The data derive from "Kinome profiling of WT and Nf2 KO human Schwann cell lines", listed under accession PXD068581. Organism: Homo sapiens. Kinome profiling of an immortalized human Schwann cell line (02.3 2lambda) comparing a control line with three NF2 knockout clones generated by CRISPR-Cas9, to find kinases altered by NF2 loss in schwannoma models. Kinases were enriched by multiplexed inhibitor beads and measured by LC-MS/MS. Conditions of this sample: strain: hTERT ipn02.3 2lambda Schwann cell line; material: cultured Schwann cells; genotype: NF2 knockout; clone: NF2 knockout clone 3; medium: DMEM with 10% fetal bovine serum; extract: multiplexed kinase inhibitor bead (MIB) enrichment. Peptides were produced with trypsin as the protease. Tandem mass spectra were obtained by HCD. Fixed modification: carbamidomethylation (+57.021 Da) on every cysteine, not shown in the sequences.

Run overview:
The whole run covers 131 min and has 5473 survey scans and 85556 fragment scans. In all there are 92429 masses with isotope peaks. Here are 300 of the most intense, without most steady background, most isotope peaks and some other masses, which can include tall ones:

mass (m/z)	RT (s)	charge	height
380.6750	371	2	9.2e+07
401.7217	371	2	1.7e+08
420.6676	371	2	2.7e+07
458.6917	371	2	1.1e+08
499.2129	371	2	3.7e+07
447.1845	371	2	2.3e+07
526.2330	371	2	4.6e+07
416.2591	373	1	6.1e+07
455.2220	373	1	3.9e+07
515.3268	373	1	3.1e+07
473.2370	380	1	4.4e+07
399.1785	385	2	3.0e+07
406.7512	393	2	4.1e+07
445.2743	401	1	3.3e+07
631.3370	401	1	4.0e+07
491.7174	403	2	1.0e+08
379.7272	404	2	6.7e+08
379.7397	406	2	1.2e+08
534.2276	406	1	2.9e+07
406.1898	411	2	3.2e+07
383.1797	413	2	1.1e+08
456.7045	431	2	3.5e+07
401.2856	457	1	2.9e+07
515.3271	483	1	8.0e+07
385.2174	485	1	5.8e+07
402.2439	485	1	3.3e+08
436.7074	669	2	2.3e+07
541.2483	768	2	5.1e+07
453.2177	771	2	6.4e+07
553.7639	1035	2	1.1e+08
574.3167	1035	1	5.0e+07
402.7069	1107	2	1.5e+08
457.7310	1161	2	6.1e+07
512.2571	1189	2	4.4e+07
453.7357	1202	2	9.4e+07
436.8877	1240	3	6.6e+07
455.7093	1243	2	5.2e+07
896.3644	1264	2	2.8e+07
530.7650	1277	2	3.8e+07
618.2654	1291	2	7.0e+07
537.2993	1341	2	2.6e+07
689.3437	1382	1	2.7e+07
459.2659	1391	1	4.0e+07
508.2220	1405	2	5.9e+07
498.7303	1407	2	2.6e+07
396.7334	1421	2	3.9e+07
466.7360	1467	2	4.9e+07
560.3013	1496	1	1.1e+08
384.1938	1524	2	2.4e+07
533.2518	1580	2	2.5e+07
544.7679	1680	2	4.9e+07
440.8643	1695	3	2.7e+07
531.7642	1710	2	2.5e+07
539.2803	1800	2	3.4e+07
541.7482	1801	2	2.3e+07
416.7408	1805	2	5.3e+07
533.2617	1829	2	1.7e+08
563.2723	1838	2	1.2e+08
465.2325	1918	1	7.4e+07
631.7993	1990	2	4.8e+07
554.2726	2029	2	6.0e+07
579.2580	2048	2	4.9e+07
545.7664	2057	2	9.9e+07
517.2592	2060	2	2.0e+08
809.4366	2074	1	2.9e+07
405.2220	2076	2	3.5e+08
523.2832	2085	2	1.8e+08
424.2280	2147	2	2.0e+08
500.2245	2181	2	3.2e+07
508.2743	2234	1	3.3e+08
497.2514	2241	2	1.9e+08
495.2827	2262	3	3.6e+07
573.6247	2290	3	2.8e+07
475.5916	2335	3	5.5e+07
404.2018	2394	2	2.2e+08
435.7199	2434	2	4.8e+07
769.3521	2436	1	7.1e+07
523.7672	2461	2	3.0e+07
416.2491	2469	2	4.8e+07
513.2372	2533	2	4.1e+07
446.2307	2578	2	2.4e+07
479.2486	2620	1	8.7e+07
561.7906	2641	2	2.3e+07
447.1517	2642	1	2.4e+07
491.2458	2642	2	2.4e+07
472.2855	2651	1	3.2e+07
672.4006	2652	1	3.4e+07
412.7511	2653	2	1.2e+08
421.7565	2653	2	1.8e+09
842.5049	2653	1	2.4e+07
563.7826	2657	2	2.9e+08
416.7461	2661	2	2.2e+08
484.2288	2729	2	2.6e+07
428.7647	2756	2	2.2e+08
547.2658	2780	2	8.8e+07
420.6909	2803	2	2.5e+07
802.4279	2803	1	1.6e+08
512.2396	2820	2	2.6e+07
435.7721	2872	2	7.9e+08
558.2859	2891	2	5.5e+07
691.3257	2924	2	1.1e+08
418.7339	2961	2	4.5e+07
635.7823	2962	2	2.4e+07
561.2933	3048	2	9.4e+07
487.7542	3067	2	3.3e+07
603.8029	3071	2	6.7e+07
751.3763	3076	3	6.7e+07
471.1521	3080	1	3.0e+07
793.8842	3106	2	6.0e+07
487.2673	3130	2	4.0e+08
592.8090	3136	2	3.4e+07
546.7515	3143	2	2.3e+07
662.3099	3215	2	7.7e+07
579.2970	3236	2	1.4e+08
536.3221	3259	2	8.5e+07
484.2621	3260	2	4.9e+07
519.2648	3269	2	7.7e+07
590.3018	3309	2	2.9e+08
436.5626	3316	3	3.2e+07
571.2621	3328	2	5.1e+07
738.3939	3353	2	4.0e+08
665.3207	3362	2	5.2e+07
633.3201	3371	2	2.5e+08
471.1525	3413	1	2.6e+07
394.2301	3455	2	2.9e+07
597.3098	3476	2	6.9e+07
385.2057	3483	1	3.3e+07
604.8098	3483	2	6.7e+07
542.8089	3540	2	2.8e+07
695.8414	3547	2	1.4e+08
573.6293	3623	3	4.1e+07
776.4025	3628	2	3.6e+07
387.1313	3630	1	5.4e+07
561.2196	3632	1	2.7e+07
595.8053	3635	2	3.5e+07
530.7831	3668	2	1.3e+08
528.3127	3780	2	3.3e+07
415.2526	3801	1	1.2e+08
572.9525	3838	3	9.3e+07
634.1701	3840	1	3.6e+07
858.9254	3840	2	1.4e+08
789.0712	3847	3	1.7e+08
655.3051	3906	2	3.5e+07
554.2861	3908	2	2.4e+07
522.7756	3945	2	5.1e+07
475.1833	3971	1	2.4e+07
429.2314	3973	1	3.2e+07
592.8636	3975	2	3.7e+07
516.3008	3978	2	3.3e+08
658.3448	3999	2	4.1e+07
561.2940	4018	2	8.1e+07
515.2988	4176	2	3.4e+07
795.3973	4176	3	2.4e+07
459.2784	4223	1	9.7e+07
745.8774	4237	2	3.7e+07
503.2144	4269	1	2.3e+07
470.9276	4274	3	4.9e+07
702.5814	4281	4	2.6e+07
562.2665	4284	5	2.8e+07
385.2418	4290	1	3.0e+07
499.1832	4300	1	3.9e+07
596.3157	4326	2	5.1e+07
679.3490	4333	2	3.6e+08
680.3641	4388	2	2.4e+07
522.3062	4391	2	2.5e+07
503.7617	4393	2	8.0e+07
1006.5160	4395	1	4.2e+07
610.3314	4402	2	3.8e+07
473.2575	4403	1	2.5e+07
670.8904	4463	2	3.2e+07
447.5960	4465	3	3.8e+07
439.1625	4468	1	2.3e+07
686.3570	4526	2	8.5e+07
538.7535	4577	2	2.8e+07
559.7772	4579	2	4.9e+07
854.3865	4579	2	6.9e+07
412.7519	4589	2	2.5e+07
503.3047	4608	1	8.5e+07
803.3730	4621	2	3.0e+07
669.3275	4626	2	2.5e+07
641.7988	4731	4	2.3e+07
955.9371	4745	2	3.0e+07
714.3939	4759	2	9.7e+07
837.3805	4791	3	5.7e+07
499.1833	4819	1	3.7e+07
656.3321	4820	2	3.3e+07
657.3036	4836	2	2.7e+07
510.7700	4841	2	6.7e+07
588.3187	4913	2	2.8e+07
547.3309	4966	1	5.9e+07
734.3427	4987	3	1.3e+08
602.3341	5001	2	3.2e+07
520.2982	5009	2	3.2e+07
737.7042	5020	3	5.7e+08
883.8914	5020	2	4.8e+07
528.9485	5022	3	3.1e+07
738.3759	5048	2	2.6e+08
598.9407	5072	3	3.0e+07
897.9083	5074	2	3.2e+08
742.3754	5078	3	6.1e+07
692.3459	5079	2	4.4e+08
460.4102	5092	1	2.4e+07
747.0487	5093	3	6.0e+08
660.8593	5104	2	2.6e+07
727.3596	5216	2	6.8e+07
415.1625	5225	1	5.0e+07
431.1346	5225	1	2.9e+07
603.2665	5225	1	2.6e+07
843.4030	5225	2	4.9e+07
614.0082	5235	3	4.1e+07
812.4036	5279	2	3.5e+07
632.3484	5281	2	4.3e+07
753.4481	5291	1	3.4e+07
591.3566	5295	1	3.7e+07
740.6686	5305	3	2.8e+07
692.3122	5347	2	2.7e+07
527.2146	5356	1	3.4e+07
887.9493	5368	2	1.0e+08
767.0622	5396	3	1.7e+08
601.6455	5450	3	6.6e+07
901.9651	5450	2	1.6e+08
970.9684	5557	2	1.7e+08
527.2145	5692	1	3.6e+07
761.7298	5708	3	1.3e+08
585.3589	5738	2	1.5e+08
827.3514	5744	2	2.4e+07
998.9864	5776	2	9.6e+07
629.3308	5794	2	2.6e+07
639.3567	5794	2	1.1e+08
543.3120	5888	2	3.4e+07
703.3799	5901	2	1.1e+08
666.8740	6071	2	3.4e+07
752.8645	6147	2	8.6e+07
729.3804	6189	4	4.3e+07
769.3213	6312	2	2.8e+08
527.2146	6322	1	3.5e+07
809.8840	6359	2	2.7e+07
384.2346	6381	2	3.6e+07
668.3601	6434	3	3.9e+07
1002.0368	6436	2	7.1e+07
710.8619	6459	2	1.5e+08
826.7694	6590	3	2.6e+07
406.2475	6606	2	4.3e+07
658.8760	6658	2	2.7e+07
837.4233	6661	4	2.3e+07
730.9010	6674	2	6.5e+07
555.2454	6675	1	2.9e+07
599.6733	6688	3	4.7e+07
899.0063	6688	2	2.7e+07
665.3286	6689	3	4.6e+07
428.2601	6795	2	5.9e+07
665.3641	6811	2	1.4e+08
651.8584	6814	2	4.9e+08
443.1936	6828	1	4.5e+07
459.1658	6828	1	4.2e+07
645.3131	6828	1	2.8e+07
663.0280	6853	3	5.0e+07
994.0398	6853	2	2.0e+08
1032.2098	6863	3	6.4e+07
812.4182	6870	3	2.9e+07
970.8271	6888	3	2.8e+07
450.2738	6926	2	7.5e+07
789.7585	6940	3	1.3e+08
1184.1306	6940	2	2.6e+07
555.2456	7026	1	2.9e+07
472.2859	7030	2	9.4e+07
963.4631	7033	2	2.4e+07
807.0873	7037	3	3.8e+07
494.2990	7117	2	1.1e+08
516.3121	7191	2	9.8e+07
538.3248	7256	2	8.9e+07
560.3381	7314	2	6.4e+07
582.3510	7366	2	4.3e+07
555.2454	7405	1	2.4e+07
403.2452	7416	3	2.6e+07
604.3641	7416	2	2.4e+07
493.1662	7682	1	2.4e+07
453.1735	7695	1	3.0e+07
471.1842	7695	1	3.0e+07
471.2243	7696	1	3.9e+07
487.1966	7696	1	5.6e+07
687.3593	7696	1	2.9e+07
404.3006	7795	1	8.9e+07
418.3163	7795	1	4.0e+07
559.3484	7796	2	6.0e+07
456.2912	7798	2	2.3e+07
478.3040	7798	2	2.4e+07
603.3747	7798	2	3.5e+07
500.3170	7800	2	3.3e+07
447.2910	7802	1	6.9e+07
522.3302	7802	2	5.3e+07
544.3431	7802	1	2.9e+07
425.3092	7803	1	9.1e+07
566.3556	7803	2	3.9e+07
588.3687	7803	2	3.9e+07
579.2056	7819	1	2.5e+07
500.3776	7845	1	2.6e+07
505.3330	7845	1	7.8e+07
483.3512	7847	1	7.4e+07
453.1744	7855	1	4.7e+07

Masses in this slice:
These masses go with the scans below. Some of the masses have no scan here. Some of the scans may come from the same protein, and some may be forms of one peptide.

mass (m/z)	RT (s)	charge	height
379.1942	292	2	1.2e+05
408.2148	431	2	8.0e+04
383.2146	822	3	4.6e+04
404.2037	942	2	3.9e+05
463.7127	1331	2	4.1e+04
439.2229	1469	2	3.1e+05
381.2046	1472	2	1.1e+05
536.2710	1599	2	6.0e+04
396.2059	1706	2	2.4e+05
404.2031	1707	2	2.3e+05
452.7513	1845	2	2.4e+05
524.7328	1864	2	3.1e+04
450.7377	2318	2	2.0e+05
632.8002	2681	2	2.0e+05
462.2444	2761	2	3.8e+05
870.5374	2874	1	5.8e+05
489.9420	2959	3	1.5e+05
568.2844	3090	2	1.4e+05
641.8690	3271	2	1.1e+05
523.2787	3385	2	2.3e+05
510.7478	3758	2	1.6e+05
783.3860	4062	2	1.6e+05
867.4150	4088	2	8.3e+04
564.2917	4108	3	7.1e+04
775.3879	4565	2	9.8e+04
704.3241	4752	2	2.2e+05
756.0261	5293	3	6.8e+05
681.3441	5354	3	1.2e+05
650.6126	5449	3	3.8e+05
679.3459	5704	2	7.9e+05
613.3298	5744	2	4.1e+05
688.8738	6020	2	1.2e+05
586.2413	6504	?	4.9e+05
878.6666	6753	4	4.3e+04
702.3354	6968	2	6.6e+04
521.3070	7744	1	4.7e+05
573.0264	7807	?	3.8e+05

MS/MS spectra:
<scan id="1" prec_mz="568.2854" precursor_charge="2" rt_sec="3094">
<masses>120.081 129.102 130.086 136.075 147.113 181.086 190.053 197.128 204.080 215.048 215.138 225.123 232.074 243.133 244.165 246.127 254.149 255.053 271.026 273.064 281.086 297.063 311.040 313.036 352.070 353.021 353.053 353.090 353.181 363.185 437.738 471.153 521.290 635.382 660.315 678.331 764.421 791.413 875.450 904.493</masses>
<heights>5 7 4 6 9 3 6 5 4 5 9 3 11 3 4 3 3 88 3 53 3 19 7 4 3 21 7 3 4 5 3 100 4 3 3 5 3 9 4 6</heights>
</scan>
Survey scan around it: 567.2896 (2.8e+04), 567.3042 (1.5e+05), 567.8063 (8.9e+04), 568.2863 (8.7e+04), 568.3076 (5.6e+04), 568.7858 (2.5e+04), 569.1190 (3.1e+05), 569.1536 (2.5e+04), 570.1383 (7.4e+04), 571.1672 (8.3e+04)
Matched peaks:
147.113  y(1) +K
363.185  y(3) +SE
678.331  y(6) +ESV
791.413  y(7) +L
904.493  y(8) +I
232.074  b(2) +AC
129.102  y(1)-H2O
130.086  y(1)-NH3
660.315  y(6)-H2O
204.080  a(2)
Best candidate: ACILESVSEK - 90%
Protein: STE20-like serine/threonine-protein kinase (SLK, Q9H2G2)

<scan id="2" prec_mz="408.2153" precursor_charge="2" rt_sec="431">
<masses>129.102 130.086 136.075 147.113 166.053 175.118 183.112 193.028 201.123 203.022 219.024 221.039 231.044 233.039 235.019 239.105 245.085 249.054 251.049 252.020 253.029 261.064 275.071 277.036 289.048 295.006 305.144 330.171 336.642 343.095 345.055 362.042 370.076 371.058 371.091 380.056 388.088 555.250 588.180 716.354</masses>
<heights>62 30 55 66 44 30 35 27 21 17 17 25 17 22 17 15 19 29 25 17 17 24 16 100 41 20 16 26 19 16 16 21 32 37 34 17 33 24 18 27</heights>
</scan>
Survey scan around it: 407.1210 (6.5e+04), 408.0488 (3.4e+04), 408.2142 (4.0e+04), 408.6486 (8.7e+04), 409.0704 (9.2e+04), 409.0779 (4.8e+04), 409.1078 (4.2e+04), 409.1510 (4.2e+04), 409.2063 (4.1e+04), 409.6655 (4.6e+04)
Matched peaks:
147.113  y(1) +K
330.171  y(7)^2+
716.354  y(8) +G
130.086  y(1)-NH3
129.102  a(2)
Best candidate: VGPEAGGTK - 65%
Protein: STE20-like serine/threonine-protein kinase (SLK, Q9H2G2), if the peptide is right

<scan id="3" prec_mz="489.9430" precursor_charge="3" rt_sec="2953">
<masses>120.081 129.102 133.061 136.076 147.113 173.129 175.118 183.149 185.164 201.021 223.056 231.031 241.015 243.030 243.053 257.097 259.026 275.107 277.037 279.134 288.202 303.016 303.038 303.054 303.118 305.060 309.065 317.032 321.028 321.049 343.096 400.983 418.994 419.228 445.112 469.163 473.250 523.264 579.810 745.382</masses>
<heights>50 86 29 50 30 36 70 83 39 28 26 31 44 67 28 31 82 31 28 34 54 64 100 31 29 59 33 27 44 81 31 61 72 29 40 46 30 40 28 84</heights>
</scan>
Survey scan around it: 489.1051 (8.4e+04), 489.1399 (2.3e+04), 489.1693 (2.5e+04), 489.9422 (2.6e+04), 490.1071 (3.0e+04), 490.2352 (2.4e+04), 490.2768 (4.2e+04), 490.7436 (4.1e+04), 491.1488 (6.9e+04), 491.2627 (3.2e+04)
Matched peaks:
175.118  y(1) +R
745.382  y(7)
523.264  y(10)^2+ +GDK
579.810  y(11)^2+ +I
419.228  y(12)^3+ +P
185.164  a(2)
Best candidate: LVPIGDKPSSIADR - 85%
Protein: Sorting and assembly machinery component 50 homolog (SAMM50, Q9Y512)

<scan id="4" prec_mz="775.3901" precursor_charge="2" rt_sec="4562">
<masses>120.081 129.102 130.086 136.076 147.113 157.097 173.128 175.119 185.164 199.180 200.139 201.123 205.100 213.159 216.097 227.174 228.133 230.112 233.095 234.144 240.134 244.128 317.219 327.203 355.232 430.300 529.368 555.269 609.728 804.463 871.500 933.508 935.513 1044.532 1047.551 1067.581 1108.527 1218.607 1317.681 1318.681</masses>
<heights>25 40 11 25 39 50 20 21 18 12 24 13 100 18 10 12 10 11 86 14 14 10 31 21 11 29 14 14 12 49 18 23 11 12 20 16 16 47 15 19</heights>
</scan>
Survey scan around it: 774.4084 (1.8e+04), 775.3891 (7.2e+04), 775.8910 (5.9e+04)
Matched peaks:
147.113  y(1) +K
317.219  y(3) +GL
430.300  y(4) +L
529.368  y(5) +V
804.463  y(8) +GSM
933.508  y(9) +E
1047.551  y(10) +N
1218.607  y(12) +GN
1317.681  y(13) +V
233.095  b(2) +TM
129.102  y(1)-H2O
130.086  y(1)-NH3
205.100  a(2)
157.097  int. VG
185.164  int. VL-CO
213.159  int. VL
1318.681  y(13) iso1
Best candidate: TMVGNNEGSMVLGLK - 99%
Protein: Sorting and assembly machinery component 50 homolog (SAMM50, Q9Y512)

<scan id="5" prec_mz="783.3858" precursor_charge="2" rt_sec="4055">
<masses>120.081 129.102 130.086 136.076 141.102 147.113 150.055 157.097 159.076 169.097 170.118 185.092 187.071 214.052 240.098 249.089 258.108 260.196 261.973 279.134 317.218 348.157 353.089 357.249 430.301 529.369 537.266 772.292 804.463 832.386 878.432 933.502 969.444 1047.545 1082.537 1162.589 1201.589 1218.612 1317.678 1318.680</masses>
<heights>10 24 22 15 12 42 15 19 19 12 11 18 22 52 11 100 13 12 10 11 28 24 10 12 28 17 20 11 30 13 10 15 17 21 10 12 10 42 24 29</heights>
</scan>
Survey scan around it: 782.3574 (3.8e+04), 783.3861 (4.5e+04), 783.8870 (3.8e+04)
Compared with scan 4, the neutral mass is about 15.99 Da heavier. The peaks in common include that scan's y(3), y(4), y(5), y(8), y(9), y(10), y(12) and y(13). Shifted by that mass: scan 4's b(2) to 249.089.
Matched peaks:
147.113  y(1) +K
260.196  y(2) +L
317.218  y(3) +G
430.301  y(4) +L
529.369  y(5) +V
804.463  y(8) +GSM
933.502  y(9) +E
1047.545  y(10) +N
1218.612  y(12) +GN
1317.678  y(13) +V
249.089  b(2) +TM[Oxidation]
348.157  b(3) +V
129.102  y(1)-H2O
130.086  y(1)-NH3
1201.589  y(12)-NH3
185.092  b(2)-CH4SO
157.097  int. VG
159.076  int. EG-CO
187.071  int. EG
1318.680  y(13) iso1
Best candidate: TM[Oxidation]VGNNEGSMVLGLK - 99%
Protein: Sorting and assembly machinery component 50 homolog (SAMM50, Q9Y512)

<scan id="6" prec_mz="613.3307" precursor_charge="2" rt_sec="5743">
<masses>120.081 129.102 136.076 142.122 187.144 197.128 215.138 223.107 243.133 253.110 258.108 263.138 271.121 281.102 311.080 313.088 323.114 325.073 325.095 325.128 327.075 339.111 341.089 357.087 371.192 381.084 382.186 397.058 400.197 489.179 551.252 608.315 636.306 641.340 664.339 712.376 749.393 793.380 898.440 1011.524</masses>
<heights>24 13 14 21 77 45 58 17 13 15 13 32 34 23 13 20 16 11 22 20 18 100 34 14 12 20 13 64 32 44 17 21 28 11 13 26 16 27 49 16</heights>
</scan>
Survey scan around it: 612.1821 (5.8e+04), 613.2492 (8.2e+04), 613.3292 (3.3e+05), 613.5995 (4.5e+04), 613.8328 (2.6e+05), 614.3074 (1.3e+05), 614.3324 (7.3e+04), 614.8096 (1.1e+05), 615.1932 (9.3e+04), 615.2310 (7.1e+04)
Matched peaks:
263.138  y(2) +PF
400.197  y(3) +H
641.340  y(5) +LQ
712.376  y(6) +A
898.440  y(8) +GE
1011.524  y(9) +L
215.138  b(2) +LT
382.186  y(3)-H2O
197.128  b(2)-H2O
187.144  a(2)
258.108  int. GEA
371.192  int. LGEA
120.081  F immonium
Best candidate: LTLGEALQHPF - 99%
Protein: Dual specificity protein kinase CLK2 (CLK2, P49760)

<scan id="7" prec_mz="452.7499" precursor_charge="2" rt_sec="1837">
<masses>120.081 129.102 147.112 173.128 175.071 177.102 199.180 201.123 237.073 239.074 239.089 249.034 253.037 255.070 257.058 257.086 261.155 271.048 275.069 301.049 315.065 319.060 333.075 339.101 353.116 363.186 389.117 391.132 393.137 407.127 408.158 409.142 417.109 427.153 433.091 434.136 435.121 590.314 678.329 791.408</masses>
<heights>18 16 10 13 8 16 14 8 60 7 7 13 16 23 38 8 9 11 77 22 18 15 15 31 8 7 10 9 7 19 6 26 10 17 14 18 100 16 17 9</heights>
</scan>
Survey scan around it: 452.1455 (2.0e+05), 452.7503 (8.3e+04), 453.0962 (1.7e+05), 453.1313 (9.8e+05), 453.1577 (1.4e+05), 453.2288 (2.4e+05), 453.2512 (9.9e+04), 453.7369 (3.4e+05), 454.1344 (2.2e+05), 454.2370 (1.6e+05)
Relative to scan 1, the neutral mass is about 231.07 Da lighter. Recurring here: that scan's y(1), y(3), y(6) and y(7).
Matched peaks:
147.112  y(1) +K
363.186  y(3) +SE
678.329  y(6) +ESV
791.408  y(7) +L
129.102  y(1)-H2O
199.180  a(2)
Best candidate: ILESVSEK - 75%
Protein: STE20-like serine/threonine-protein kinase (SLK, Q9H2G2), if the peptide is right

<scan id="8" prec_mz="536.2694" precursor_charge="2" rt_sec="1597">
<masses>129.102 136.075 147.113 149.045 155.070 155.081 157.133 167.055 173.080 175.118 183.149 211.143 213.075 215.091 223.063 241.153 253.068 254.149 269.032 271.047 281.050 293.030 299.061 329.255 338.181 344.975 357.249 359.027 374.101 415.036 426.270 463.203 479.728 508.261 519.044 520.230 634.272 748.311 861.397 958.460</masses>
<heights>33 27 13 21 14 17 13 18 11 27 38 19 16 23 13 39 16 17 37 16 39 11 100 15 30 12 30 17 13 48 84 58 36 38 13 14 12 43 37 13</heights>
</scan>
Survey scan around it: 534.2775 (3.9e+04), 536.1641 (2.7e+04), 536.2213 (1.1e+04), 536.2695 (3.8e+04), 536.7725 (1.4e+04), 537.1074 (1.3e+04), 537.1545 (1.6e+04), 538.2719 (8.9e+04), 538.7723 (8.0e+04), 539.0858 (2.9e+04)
Matched peaks:
175.118  y(1) +R
463.203  y(4) +AGC
520.230  y(5) +G
634.272  y(6) +N
748.311  y(7) +N
861.397  y(8) +L
958.460  y(9) +P
479.728  y(9)^2+
211.143  b(2) +IP
183.149  a(2)
Best candidate: IPLNNGAGCR - 99%
Protein: Endoplasmic reticulum-Golgi intermediate compartment protein 1 (ERGIC1, Q969X5)

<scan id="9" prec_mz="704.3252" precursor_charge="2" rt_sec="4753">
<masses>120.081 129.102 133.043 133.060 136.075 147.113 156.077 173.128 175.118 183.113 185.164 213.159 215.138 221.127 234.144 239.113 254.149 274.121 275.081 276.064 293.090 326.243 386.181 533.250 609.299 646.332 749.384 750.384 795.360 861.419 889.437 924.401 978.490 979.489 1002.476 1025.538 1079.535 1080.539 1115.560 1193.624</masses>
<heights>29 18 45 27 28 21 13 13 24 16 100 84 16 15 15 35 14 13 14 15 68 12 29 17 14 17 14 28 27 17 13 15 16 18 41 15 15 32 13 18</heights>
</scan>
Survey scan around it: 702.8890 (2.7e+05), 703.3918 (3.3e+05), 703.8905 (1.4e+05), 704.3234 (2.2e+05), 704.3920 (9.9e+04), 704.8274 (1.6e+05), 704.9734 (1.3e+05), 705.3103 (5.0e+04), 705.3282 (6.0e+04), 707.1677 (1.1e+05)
Matched peaks:
133.060  y(1) +N
293.090  y(2) +C
239.113  b(2) +TH
386.181  b(3) +F
533.250  b(4) +F
646.332  b(5) +L
1002.476  b(9)
1115.560  b(10) +L
275.081  y(2)-H2O
276.064  y(2)-NH3
120.081  F immonium
133.043  C(cam) immonium
Best candidate: THFFLNAGNLCN - 99%
Protein: Sorting and assembly machinery component 50 homolog (SAMM50, Q9Y512)

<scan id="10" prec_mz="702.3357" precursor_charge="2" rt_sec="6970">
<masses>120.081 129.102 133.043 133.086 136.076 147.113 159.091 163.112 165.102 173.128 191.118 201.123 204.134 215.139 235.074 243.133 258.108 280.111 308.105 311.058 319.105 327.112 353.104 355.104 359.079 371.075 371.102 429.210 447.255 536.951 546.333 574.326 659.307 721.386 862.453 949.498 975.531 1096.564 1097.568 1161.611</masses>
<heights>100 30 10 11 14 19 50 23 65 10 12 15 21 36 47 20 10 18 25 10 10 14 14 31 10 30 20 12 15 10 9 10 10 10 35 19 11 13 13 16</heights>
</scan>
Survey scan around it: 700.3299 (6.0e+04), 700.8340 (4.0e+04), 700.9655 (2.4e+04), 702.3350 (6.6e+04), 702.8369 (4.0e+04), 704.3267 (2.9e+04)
Matched peaks:
147.113  y(1) +K
204.134  y(2) +G
721.386  y(6)
949.498  y(8) +DL
1096.564  y(9) +F
308.105  b(2) +FC
129.102  y(1)-H2O
280.111  a(2)
120.081  F immonium
133.043  C(cam) immonium
1097.568  y(9) iso1
Best candidate: FCFDLFQEIGK - 99%
Protein: Serpin B12 (SERPINB12, Q96P63)

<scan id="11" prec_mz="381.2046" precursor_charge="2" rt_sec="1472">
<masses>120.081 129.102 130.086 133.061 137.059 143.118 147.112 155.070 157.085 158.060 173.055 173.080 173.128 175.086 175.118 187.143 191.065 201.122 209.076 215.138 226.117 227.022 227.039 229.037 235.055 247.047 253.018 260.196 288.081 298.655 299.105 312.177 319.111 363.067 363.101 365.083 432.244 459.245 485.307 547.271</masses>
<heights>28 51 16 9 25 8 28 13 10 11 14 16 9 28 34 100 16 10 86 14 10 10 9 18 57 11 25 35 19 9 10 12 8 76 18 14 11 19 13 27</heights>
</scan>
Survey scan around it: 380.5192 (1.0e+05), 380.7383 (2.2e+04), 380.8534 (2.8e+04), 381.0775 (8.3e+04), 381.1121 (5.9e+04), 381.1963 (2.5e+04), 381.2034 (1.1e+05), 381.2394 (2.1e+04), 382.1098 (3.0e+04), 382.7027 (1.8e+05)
Matched peaks:
147.112  y(1) +K
260.196  y(2) +I
432.244  y(4) +GD
547.271  y(5) +D
215.138  b(2) +TL
129.102  y(1)-H2O
130.086  y(1)-NH3
187.143  a(2)
288.081  int. DGD
Best candidate: TLDGDIK - 95%
Protein: STE20-like serine/threonine-protein kinase (SLK, Q9H2G2)

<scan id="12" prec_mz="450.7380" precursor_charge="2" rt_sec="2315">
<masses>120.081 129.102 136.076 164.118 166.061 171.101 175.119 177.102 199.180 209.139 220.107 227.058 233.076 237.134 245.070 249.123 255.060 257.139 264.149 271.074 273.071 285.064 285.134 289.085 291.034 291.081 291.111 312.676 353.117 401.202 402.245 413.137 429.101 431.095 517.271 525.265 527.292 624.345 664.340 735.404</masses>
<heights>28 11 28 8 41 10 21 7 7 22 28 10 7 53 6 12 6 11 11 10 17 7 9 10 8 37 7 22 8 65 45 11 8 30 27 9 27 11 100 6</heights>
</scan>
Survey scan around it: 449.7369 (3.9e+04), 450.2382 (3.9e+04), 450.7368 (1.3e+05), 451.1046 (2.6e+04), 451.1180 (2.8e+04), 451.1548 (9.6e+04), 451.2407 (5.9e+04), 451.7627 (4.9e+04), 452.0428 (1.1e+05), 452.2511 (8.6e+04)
Matched peaks:
175.119  y(1) +R
402.245  y(4) +GLG
517.271  y(5) +D
664.340  y(6) +F
401.202  y(7)^2+ +H
237.134  b(2) +VH
209.139  a(2)
257.139  int. HF-CO
285.134  int. HF
120.081  F immonium
Best candidate: VHFDGLGR - 99%
Protein: Sorting and assembly machinery component 50 homolog (SAMM50, Q9Y512)

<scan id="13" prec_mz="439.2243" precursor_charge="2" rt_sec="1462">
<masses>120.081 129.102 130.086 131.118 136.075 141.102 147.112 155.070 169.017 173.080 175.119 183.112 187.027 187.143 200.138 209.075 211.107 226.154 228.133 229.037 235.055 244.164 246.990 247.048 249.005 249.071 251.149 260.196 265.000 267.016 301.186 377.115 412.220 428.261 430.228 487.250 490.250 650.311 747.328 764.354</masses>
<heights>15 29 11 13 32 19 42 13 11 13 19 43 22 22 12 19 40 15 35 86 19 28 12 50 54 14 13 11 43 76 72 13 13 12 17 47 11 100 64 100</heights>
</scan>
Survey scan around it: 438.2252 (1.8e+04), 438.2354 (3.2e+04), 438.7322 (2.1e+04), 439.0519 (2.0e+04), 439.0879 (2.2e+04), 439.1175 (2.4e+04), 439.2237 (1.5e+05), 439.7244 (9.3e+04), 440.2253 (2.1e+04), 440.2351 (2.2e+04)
Matched peaks:
147.112  y(1) +K
244.164  y(2) +P
301.186  y(3) +G
430.228  y(4) +E
487.250  y(5) +G
650.311  y(6) +Y
764.354  y(7) +N
228.133  b(2) +LN
129.102  y(1)-H2O
130.086  y(1)-NH3
226.154  y(2)-H2O
412.220  y(4)-H2O
747.328  y(7)-NH3
211.107  b(2)-NH3
200.138  a(2)
136.075  Y immonium
Best candidate: LNYGEGPK - 99%
Protein: Sorting and assembly machinery component 50 homolog (SAMM50, Q9Y512)

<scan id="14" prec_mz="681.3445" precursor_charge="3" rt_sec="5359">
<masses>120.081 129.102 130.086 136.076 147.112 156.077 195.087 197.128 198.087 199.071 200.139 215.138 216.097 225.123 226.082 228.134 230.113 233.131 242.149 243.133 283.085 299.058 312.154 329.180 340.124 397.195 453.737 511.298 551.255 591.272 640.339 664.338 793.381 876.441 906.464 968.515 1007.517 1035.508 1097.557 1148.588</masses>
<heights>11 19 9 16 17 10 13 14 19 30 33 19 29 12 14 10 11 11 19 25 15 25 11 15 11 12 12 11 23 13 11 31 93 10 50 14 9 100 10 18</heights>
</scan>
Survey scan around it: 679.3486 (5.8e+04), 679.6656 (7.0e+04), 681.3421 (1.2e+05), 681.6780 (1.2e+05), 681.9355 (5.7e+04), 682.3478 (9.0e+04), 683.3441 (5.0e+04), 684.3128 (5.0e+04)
Matched peaks:
147.112  y(1) +K
511.298  y(4) +HNL
640.339  y(5) +E
968.515  y(8) +TNI
1097.557  y(9) +E
129.102  y(1)-H2O
130.086  y(1)-NH3
226.082  b(2)-H2O
340.124  b(3)-H2O
216.097  a(2)
Best candidate: ENNIM[Oxidation]ITLETNIEHNLK - 90%
Protein: STE20-like serine/threonine-protein kinase (SLK, Q9H2G2)

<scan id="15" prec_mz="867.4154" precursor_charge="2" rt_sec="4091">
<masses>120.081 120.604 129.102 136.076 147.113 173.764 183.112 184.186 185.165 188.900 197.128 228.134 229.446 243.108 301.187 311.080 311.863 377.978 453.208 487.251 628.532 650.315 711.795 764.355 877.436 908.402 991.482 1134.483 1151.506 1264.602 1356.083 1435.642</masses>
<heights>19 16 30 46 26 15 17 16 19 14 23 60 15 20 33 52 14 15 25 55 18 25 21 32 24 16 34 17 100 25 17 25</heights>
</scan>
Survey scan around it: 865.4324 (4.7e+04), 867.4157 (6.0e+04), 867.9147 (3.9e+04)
Relative to scan 13, the neutral mass is about 856.38 Da heavier. Recurring here: that scan's b(2), y(1), y(3), y(5), y(6) and y(7).
Matched peaks:
147.113  y(1) +K
301.187  y(3) +GP
487.251  y(5) +GE
650.315  y(6) +Y
764.355  y(7) +N
877.436  y(8) +L
991.482  y(9) +N
1151.506  y(10) +C
1264.602  y(11) +L
1435.642  y(13) +GN
228.134  b(2) +LN
129.102  y(1)-H2O
1134.483  y(10)-NH3
453.208  b(5)-NH3
243.108  int. NAG
136.076  Y immonium
Best candidate: LNAGNLCNLNYGEGPK - 99%
Protein: Sorting and assembly machinery component 50 homolog (SAMM50, Q9Y512)

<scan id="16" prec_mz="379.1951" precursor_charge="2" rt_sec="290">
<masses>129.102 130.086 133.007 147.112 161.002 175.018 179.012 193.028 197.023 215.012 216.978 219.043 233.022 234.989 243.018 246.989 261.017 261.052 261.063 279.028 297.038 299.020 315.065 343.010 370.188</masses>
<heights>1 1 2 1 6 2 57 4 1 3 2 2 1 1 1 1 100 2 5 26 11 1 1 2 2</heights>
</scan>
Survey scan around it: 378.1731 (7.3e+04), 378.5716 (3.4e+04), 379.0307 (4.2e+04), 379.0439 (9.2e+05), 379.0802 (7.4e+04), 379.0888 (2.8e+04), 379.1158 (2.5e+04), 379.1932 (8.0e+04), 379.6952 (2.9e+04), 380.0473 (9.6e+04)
Matched peaks:
147.112  y(1) +K
129.102  y(1)-H2O
130.086  y(1)-NH3
370.188  precursor-H2O^2+
Best candidate: ESGHSLK - 60%
Protein: Sorting and assembly machinery component 50 homolog (SAMM50, Q9Y512), if the peptide is right

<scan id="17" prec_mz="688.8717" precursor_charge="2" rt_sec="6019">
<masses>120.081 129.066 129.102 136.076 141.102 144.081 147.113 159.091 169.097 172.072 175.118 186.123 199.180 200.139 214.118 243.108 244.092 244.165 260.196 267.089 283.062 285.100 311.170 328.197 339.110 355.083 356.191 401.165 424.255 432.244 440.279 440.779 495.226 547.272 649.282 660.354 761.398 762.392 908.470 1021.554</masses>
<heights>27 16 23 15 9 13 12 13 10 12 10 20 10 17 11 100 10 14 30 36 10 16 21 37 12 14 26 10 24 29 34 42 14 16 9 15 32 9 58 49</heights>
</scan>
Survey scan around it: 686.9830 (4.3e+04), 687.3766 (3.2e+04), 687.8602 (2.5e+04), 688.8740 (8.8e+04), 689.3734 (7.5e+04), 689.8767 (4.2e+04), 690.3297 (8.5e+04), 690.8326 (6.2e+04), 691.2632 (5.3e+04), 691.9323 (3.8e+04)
Compared with scan 11, the neutral mass is about 615.33 Da heavier. The peaks in common include that scan's y(1), y(2), y(4) and y(5).
Matched peaks:
147.113  y(1) +K
260.196  y(2) +I
432.244  y(4) +GD
547.272  y(5) +D
660.354  y(6) +L
761.398  y(7) +T
908.470  y(8) +F
1021.554  y(9) +L
129.066  b(2) +AG
243.108  b(3) +N
356.191  b(4) +I
129.102  y(1)-H2O
328.197  a(4)
172.072  int. GN
401.165  int. LDGD
120.081  F immonium
Best candidate: AGNILFTLDGDIK - 99%
Protein: STE20-like serine/threonine-protein kinase (SLK, Q9H2G2)

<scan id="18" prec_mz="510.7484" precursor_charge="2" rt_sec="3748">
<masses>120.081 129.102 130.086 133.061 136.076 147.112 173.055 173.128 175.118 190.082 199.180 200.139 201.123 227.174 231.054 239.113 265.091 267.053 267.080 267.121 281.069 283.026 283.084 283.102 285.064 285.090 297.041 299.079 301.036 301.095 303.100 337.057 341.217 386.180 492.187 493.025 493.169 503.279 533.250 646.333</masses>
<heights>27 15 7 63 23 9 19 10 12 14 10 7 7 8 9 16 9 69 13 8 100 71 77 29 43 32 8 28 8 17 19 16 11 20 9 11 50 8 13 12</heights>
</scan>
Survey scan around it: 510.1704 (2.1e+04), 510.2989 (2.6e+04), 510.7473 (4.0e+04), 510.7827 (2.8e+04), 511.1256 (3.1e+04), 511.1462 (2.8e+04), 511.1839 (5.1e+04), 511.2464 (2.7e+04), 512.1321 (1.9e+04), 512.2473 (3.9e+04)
Against scan 9, this peptide measures about 387.15 Da lighter. Recurring here: scan 9's b(2), b(3), b(4), b(5) and y(1).
Matched peaks:
133.061  y(1) +N
190.082  y(2) +G
239.113  b(2) +TH
386.180  b(3) +F
533.250  b(4) +F
646.333  b(5) +L
173.055  y(2)-NH3
120.081  F immonium
Best candidate: THFFLNAGN - 99%
Protein: Sorting and assembly machinery component 50 homolog (SAMM50, Q9Y512)

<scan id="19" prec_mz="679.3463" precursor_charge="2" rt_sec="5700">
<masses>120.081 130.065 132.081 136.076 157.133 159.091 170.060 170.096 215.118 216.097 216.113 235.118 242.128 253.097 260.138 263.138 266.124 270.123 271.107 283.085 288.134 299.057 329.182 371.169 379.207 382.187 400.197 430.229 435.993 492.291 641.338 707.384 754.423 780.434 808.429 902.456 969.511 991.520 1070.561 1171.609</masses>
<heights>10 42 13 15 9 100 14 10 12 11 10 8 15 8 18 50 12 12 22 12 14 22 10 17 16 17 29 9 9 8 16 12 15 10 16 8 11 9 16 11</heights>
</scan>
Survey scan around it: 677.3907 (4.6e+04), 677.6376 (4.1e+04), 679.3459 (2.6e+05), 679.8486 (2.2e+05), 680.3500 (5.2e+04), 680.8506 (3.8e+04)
Matched peaks:
263.138  y(2) +PF
400.197  y(3) +H
641.338  y(5) +LQ
754.423  y(6) +L
969.511  y(8) +SQ
1070.561  y(9) +T
1171.609  y(10) +T
288.134  b(2) +WT
382.187  y(3)-H2O
270.123  b(2)-H2O
371.169  b(3)-H2O
260.138  a(2)
216.097  int. SQ
235.118  int. HP
266.124  int. QH
329.182  int. SQL
379.207  int. LQH
430.229  int. TSQL
492.291  int. LLQH
120.081  F immonium
159.091  W immonium
Best candidate: WTTSQLLQHPF - 99%
Protein: STE20-like serine/threonine-protein kinase (SLK, Q9H2G2)

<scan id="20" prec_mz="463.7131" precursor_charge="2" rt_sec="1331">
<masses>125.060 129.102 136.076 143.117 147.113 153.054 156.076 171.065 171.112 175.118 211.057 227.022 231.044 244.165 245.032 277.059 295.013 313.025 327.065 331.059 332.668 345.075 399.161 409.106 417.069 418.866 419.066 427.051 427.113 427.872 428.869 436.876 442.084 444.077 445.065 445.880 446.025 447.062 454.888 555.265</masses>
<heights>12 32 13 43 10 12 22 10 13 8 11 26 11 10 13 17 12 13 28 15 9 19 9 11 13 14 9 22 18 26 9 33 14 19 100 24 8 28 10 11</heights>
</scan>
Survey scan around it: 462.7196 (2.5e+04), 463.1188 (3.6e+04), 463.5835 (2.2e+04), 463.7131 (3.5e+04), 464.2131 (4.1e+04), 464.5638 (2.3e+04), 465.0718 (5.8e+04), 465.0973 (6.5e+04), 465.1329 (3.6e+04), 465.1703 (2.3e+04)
Matched peaks: none made
Best candidate: no peptide assigned

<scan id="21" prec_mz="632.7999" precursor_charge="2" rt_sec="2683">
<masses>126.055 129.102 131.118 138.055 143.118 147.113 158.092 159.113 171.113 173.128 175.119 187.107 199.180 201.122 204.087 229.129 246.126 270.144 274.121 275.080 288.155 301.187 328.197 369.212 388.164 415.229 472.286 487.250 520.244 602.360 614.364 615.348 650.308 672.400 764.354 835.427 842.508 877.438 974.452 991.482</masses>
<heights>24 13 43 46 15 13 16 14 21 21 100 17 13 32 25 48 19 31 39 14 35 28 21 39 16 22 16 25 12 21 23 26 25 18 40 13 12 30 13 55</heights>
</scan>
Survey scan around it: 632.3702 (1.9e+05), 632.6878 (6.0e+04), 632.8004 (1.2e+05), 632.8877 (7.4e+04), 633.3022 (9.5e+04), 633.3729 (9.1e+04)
Against scan 13, the neutral mass is about 387.15 Da heavier. Recurring here: that scan's y(1), y(3), y(5), y(6) and y(7).
Matched peaks:
147.113  y(1) +K
301.187  y(3) +GP
487.250  y(5) +GE
650.308  y(6) +Y
764.354  y(7) +N
877.438  y(8) +L
991.482  y(9) +N
274.121  b(2) +LC
388.164  b(3) +N
129.102  y(1)-H2O
974.452  y(9)-NH3
246.126  a(2)
Best candidate: LCNLNYGEGPK - 99%
Protein: Sorting and assembly machinery component 50 homolog (SAMM50, Q9Y512)

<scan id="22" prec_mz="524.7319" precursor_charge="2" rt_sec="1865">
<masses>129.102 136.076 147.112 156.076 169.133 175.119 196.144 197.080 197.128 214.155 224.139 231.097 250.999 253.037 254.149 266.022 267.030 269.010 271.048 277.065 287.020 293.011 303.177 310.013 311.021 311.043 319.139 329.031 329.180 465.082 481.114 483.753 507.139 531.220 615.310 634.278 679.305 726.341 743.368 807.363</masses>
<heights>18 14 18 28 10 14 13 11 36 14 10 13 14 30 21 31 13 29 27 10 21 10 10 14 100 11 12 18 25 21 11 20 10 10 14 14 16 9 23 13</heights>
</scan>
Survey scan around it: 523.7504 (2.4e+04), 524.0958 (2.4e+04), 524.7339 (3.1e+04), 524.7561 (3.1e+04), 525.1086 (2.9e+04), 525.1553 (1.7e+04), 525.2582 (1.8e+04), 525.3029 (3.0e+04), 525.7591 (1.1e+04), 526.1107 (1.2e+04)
Matched peaks:
156.076  y(1) +H
319.139  y(2) +Y
531.220  y(4)-NH3
231.097  a(2)
136.076  Y immonium
Best candidate: EELEQTYH - 45%
Protein: Lamin-B1 (LMNB1, P20700), if the peptide is right

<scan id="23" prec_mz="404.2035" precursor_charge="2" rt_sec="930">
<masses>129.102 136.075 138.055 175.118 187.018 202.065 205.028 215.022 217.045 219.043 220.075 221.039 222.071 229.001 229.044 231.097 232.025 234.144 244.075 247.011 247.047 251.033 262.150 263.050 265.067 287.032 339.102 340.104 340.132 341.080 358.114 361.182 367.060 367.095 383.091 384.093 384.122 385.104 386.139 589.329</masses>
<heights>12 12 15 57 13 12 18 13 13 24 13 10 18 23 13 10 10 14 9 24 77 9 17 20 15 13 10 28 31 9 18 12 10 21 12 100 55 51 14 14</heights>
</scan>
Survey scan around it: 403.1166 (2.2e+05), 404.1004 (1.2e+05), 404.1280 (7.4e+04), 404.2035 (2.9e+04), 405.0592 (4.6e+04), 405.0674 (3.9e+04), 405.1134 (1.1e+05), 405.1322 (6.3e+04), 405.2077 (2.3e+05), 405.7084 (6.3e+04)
Matched peaks:
175.118  y(1) +R
262.150  y(2) +S
589.329  y(5) +VID
Best candidate: AM[Oxidation]VIDSR - 45%
Protein: Sorting and assembly machinery component 50 homolog (SAMM50, Q9Y512), if the peptide is right

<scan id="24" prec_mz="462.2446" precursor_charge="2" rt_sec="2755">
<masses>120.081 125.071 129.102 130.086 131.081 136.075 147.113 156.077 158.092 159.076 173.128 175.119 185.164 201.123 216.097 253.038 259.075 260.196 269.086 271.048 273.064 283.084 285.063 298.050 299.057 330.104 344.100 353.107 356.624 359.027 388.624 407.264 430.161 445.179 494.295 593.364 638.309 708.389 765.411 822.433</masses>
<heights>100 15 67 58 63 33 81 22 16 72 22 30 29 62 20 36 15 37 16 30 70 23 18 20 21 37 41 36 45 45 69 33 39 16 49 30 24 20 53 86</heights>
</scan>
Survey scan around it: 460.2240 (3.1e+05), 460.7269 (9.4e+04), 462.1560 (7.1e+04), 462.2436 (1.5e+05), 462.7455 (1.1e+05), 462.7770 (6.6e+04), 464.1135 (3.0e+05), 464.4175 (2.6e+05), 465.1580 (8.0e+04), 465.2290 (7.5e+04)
Matched peaks:
147.113  y(1) +K
260.196  y(2) +I
407.264  y(3) +F
494.295  y(4) +S
593.364  y(5) +V
708.389  y(6) +D
765.411  y(7) +G
822.433  y(8) +G
159.076  b(2) +TG
216.097  b(3) +G
129.102  y(1)-H2O
130.086  y(1)-NH3
131.081  a(2)
120.081  F immonium
Best candidate: TGGDVSFIK - 99%
Protein: Sorting and assembly machinery component 50 homolog (SAMM50, Q9Y512)

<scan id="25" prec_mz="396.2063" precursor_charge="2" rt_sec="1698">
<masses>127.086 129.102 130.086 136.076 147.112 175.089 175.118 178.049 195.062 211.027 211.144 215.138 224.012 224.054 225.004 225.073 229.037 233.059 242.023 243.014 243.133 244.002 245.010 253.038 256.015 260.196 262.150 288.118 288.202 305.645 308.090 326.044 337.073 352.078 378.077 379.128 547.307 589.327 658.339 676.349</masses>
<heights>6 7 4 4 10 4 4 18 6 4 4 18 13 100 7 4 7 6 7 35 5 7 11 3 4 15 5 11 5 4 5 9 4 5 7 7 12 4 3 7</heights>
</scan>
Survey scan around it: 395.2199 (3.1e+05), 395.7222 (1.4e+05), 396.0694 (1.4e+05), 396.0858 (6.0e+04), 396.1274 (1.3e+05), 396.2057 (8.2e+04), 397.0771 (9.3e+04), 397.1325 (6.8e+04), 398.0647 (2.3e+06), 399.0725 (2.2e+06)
Matched peaks:
175.118  y(1) +R
262.150  y(2) +S
589.327  y(5) +VID
175.089  a(2)
Best candidate: AMVIDSR - 40%
Protein: Sorting and assembly machinery component 50 homolog (SAMM50, Q9Y512), if the peptide is right

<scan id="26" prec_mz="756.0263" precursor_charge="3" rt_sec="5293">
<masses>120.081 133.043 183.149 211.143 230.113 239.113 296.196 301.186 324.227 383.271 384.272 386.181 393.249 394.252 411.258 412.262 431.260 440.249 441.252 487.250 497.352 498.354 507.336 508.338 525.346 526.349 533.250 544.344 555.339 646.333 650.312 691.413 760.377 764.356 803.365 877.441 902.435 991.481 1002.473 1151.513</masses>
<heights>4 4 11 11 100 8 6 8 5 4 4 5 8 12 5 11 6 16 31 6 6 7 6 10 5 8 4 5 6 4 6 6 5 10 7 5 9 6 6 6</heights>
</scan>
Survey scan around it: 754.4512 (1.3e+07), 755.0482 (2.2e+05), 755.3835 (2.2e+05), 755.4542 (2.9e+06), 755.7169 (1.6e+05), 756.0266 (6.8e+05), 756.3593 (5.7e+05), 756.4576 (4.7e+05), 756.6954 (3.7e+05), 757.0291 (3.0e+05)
Relative to scan 15, the neutral mass is about 532.24 Da heavier. The peaks in common include scan 15's y(3), y(5), y(6), y(7), y(8), y(9) and y(10). Moved by the same mass: that scan's b(2) to 760.377 (b(6) here).
Matched peaks:
301.186  y(3) +GPK
487.250  y(5) +GE
650.312  y(6) +Y
764.356  y(7) +N
877.441  y(8) +L
991.481  y(9) +N
1151.513  y(10) +C
239.113  b(2) +TH
386.181  b(3) +F
533.250  b(4) +F
646.333  b(5) +L
760.377  b(6) +N
1002.473  b(9) +AGN
120.081  F immonium
133.043  C(cam) immonium
Best candidate: THFFLNAGNLCNLNYGEGPK - 99%
Protein: Sorting and assembly machinery component 50 homolog (SAMM50, Q9Y512)

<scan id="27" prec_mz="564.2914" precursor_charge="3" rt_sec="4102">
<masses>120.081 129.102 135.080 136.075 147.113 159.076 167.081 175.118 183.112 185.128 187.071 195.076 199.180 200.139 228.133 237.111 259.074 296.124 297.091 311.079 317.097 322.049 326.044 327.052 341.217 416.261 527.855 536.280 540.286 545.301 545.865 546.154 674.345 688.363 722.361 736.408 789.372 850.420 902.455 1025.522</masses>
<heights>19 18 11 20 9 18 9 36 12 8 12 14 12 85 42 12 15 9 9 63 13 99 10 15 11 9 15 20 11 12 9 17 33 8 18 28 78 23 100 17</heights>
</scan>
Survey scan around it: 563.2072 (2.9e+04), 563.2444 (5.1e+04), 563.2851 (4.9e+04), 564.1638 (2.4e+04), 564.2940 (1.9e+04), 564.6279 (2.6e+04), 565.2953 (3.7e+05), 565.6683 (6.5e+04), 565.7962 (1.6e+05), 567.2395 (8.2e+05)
Matched peaks:
175.118  y(1) +R
540.286  y(4) +HLD
736.408  y(6) +PV
120.081  F immonium
Best candidate: DSQQFHLVPVHLDR - 60%
Protein: Ribonuclease 7 (RNASE7, Q9H1E1), if the peptide is right

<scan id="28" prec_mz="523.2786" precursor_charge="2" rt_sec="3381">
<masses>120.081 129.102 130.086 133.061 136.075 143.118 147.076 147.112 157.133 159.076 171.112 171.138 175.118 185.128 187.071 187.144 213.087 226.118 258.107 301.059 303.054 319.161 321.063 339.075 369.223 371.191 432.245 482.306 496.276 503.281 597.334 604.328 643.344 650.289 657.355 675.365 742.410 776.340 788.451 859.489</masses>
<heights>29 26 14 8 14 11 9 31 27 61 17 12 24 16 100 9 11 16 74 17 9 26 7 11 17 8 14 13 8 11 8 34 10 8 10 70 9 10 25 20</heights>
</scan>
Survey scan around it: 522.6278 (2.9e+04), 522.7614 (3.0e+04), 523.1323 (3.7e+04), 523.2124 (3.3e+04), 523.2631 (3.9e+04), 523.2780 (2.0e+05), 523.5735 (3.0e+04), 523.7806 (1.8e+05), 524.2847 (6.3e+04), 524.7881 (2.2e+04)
Matched peaks:
147.112  y(1) +K
319.161  y(3) +GD
432.245  y(4) +L
503.281  y(5) +A
604.328  y(6) +T
675.365  y(7) +A
788.451  y(8) +L
859.489  y(9) +A
187.071  b(2) +DA
258.107  b(3) +A
371.191  b(4) +L
129.102  y(1)-H2O
130.086  y(1)-NH3
657.355  y(7)-H2O
159.076  a(2)
143.118  int. LG-CO
157.133  int. AL-CO
171.112  int. LG
185.128  int. AL
Best candidate: DAALATALGDK - 99%
Protein: Lamin-B1 (LMNB1, P20700)

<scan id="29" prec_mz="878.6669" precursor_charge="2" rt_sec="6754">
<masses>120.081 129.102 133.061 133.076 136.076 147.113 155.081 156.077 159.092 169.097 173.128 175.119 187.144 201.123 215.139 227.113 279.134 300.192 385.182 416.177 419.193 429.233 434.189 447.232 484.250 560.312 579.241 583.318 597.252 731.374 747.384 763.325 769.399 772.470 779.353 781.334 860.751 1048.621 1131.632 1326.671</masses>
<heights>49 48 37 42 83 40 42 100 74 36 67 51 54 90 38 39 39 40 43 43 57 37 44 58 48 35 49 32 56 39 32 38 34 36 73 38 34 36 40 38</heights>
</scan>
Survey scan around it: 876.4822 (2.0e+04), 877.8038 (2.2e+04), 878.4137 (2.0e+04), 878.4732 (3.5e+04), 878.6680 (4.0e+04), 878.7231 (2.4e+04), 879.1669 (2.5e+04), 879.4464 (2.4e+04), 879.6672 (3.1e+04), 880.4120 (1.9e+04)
Matched peaks: none made
Best candidate: unknown

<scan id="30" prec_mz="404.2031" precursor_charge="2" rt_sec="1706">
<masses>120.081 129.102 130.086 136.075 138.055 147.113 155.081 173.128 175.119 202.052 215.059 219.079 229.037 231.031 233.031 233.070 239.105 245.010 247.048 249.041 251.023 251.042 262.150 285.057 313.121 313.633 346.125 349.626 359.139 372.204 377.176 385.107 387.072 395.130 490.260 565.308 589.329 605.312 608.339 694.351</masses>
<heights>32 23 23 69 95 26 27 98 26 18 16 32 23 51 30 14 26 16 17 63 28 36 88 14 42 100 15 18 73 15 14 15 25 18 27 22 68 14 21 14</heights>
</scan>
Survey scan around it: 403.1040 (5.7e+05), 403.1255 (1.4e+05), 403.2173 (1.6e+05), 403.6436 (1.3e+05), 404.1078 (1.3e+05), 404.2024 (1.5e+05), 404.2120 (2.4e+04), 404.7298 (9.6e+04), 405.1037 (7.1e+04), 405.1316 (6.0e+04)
Matched peaks:
175.119  y(1) +R
262.150  y(2) +S
377.176  y(3) +D
490.260  y(4) +I
589.329  y(5) +V
219.079  b(2) +AM[Oxidation]
155.081  b(2)-CH4SO
372.204  precursor-CH4SO^2+
Best candidate: AM[Oxidation]VIDSR - 99%
Protein: Sorting and assembly machinery component 50 homolog (SAMM50, Q9Y512)

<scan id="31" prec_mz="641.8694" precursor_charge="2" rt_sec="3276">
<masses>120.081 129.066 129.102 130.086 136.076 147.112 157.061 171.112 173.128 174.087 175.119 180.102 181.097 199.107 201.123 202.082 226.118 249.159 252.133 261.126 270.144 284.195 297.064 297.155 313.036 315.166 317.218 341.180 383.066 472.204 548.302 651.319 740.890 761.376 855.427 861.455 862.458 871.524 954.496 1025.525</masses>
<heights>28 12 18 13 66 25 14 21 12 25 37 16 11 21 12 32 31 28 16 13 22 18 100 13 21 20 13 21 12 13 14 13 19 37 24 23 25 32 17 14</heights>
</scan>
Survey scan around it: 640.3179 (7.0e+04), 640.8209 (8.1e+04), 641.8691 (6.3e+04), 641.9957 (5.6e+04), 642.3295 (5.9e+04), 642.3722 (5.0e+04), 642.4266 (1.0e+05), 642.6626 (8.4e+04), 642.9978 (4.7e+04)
Matched peaks:
147.112  y(1) +K
548.302  y(5)
871.524  y(8) +PII
199.107  b(2) +PT
270.144  b(3) +A
341.180  b(4) +A
129.102  y(1)-H2O
130.086  y(1)-NH3
181.097  b(2)-H2O
252.133  b(3)-H2O
171.112  a(2)
297.155  int. SVQ-H2O
315.166  int. SVQ
Best candidate: PTAAAPIISSVQK - 99%
Protein: Polyphosphoinositide phosphatase (FIG4, Q92562)

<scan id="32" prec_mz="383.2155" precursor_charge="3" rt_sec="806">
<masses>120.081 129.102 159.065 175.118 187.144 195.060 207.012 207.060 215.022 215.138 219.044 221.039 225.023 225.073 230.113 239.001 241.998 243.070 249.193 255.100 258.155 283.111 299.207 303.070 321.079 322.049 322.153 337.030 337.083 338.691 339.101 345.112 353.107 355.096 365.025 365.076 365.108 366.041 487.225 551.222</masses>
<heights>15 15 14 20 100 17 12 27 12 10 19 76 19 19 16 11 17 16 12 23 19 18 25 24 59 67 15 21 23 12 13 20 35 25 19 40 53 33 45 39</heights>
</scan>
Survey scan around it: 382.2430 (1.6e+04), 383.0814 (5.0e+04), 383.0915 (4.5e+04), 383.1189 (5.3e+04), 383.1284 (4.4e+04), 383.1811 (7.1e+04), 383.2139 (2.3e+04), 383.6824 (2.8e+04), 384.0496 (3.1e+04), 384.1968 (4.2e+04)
Matched peaks: none made
Best candidate: unassigned

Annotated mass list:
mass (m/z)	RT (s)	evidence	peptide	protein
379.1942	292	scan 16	ESGHSLK (uncertain)	SAMM50, if the peptide is right
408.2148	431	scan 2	VGPEAGGTK (uncertain)	SLK, if the peptide is right
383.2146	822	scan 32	no label	-
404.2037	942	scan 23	AM[Oxidation]VIDSR (only a guess)	SAMM50, if the peptide is right
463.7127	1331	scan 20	no label	-
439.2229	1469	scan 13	LNYGEGPK	SAMM50
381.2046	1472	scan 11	TLDGDIK	SLK
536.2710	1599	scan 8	IPLNNGAGCR	ERGIC1
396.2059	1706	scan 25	AMVIDSR (only a guess)	SAMM50, if the peptide is right
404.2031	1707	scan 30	AM[Oxidation]VIDSR	SAMM50
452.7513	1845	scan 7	ILESVSEK (uncertain)	SLK, if the peptide is right
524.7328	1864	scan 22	EELEQTYH (only a guess)	LMNB1, if the peptide is right
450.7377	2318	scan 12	VHFDGLGR	SAMM50
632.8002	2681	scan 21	LCNLNYGEGPK	SAMM50
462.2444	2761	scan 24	TGGDVSFIK	SAMM50
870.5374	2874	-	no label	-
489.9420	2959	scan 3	LVPIGDKPSSIADR	SAMM50
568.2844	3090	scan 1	ACILESVSEK	SLK
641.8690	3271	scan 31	PTAAAPIISSVQK	FIG4
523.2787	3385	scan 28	DAALATALGDK	LMNB1
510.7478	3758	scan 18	THFFLNAGN	SAMM50
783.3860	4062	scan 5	TM[Oxidation]VGNNEGSMVLGLK	SAMM50
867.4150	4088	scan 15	LNAGNLCNLNYGEGPK	SAMM50
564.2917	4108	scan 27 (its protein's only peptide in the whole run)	DSQQFHLVPVHLDR (uncertain)	RNASE7, if the peptide is right (rests on one peptide)
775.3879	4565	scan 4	TMVGNNEGSMVLGLK	SAMM50
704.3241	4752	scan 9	THFFLNAGNLCN	SAMM50
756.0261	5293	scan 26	THFFLNAGNLCNLNYGEGPK	SAMM50
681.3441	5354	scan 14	ENNIM[Oxidation]ITLETNIEHNLK	SLK
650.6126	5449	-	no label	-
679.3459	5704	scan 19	WTTSQLLQHPF	SLK
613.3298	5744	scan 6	LTLGEALQHPF	CLK2
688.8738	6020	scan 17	AGNILFTLDGDIK	SLK
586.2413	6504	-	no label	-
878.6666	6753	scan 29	no label	-
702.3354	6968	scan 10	FCFDLFQEIGK	SERPINB12
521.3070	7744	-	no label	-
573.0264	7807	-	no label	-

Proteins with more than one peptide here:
- Scans 1, 11, 14, 17 and 19: 5 peptides of STE20-like serine/threonine-protein kinase (SLK, Q9H2G2). These scans cover residues 158-170, 281-291, 357-366 and 452-468 of its 1235 residues. Scans 2 and 7 may belong here too.
- Scans 3, 4, 5, 9, 12, 13, 15, 18, 21, 24, 26 and 30: 11 peptides of Sorting and assembly machinery component 50 homolog (SAMM50, Q9Y512). These scans cover residues 50-57, 134-148, 261-267, 289-297, 323-336 and 393-412 of its 469 residues. Scans 16, 23 and 25 may belong here too.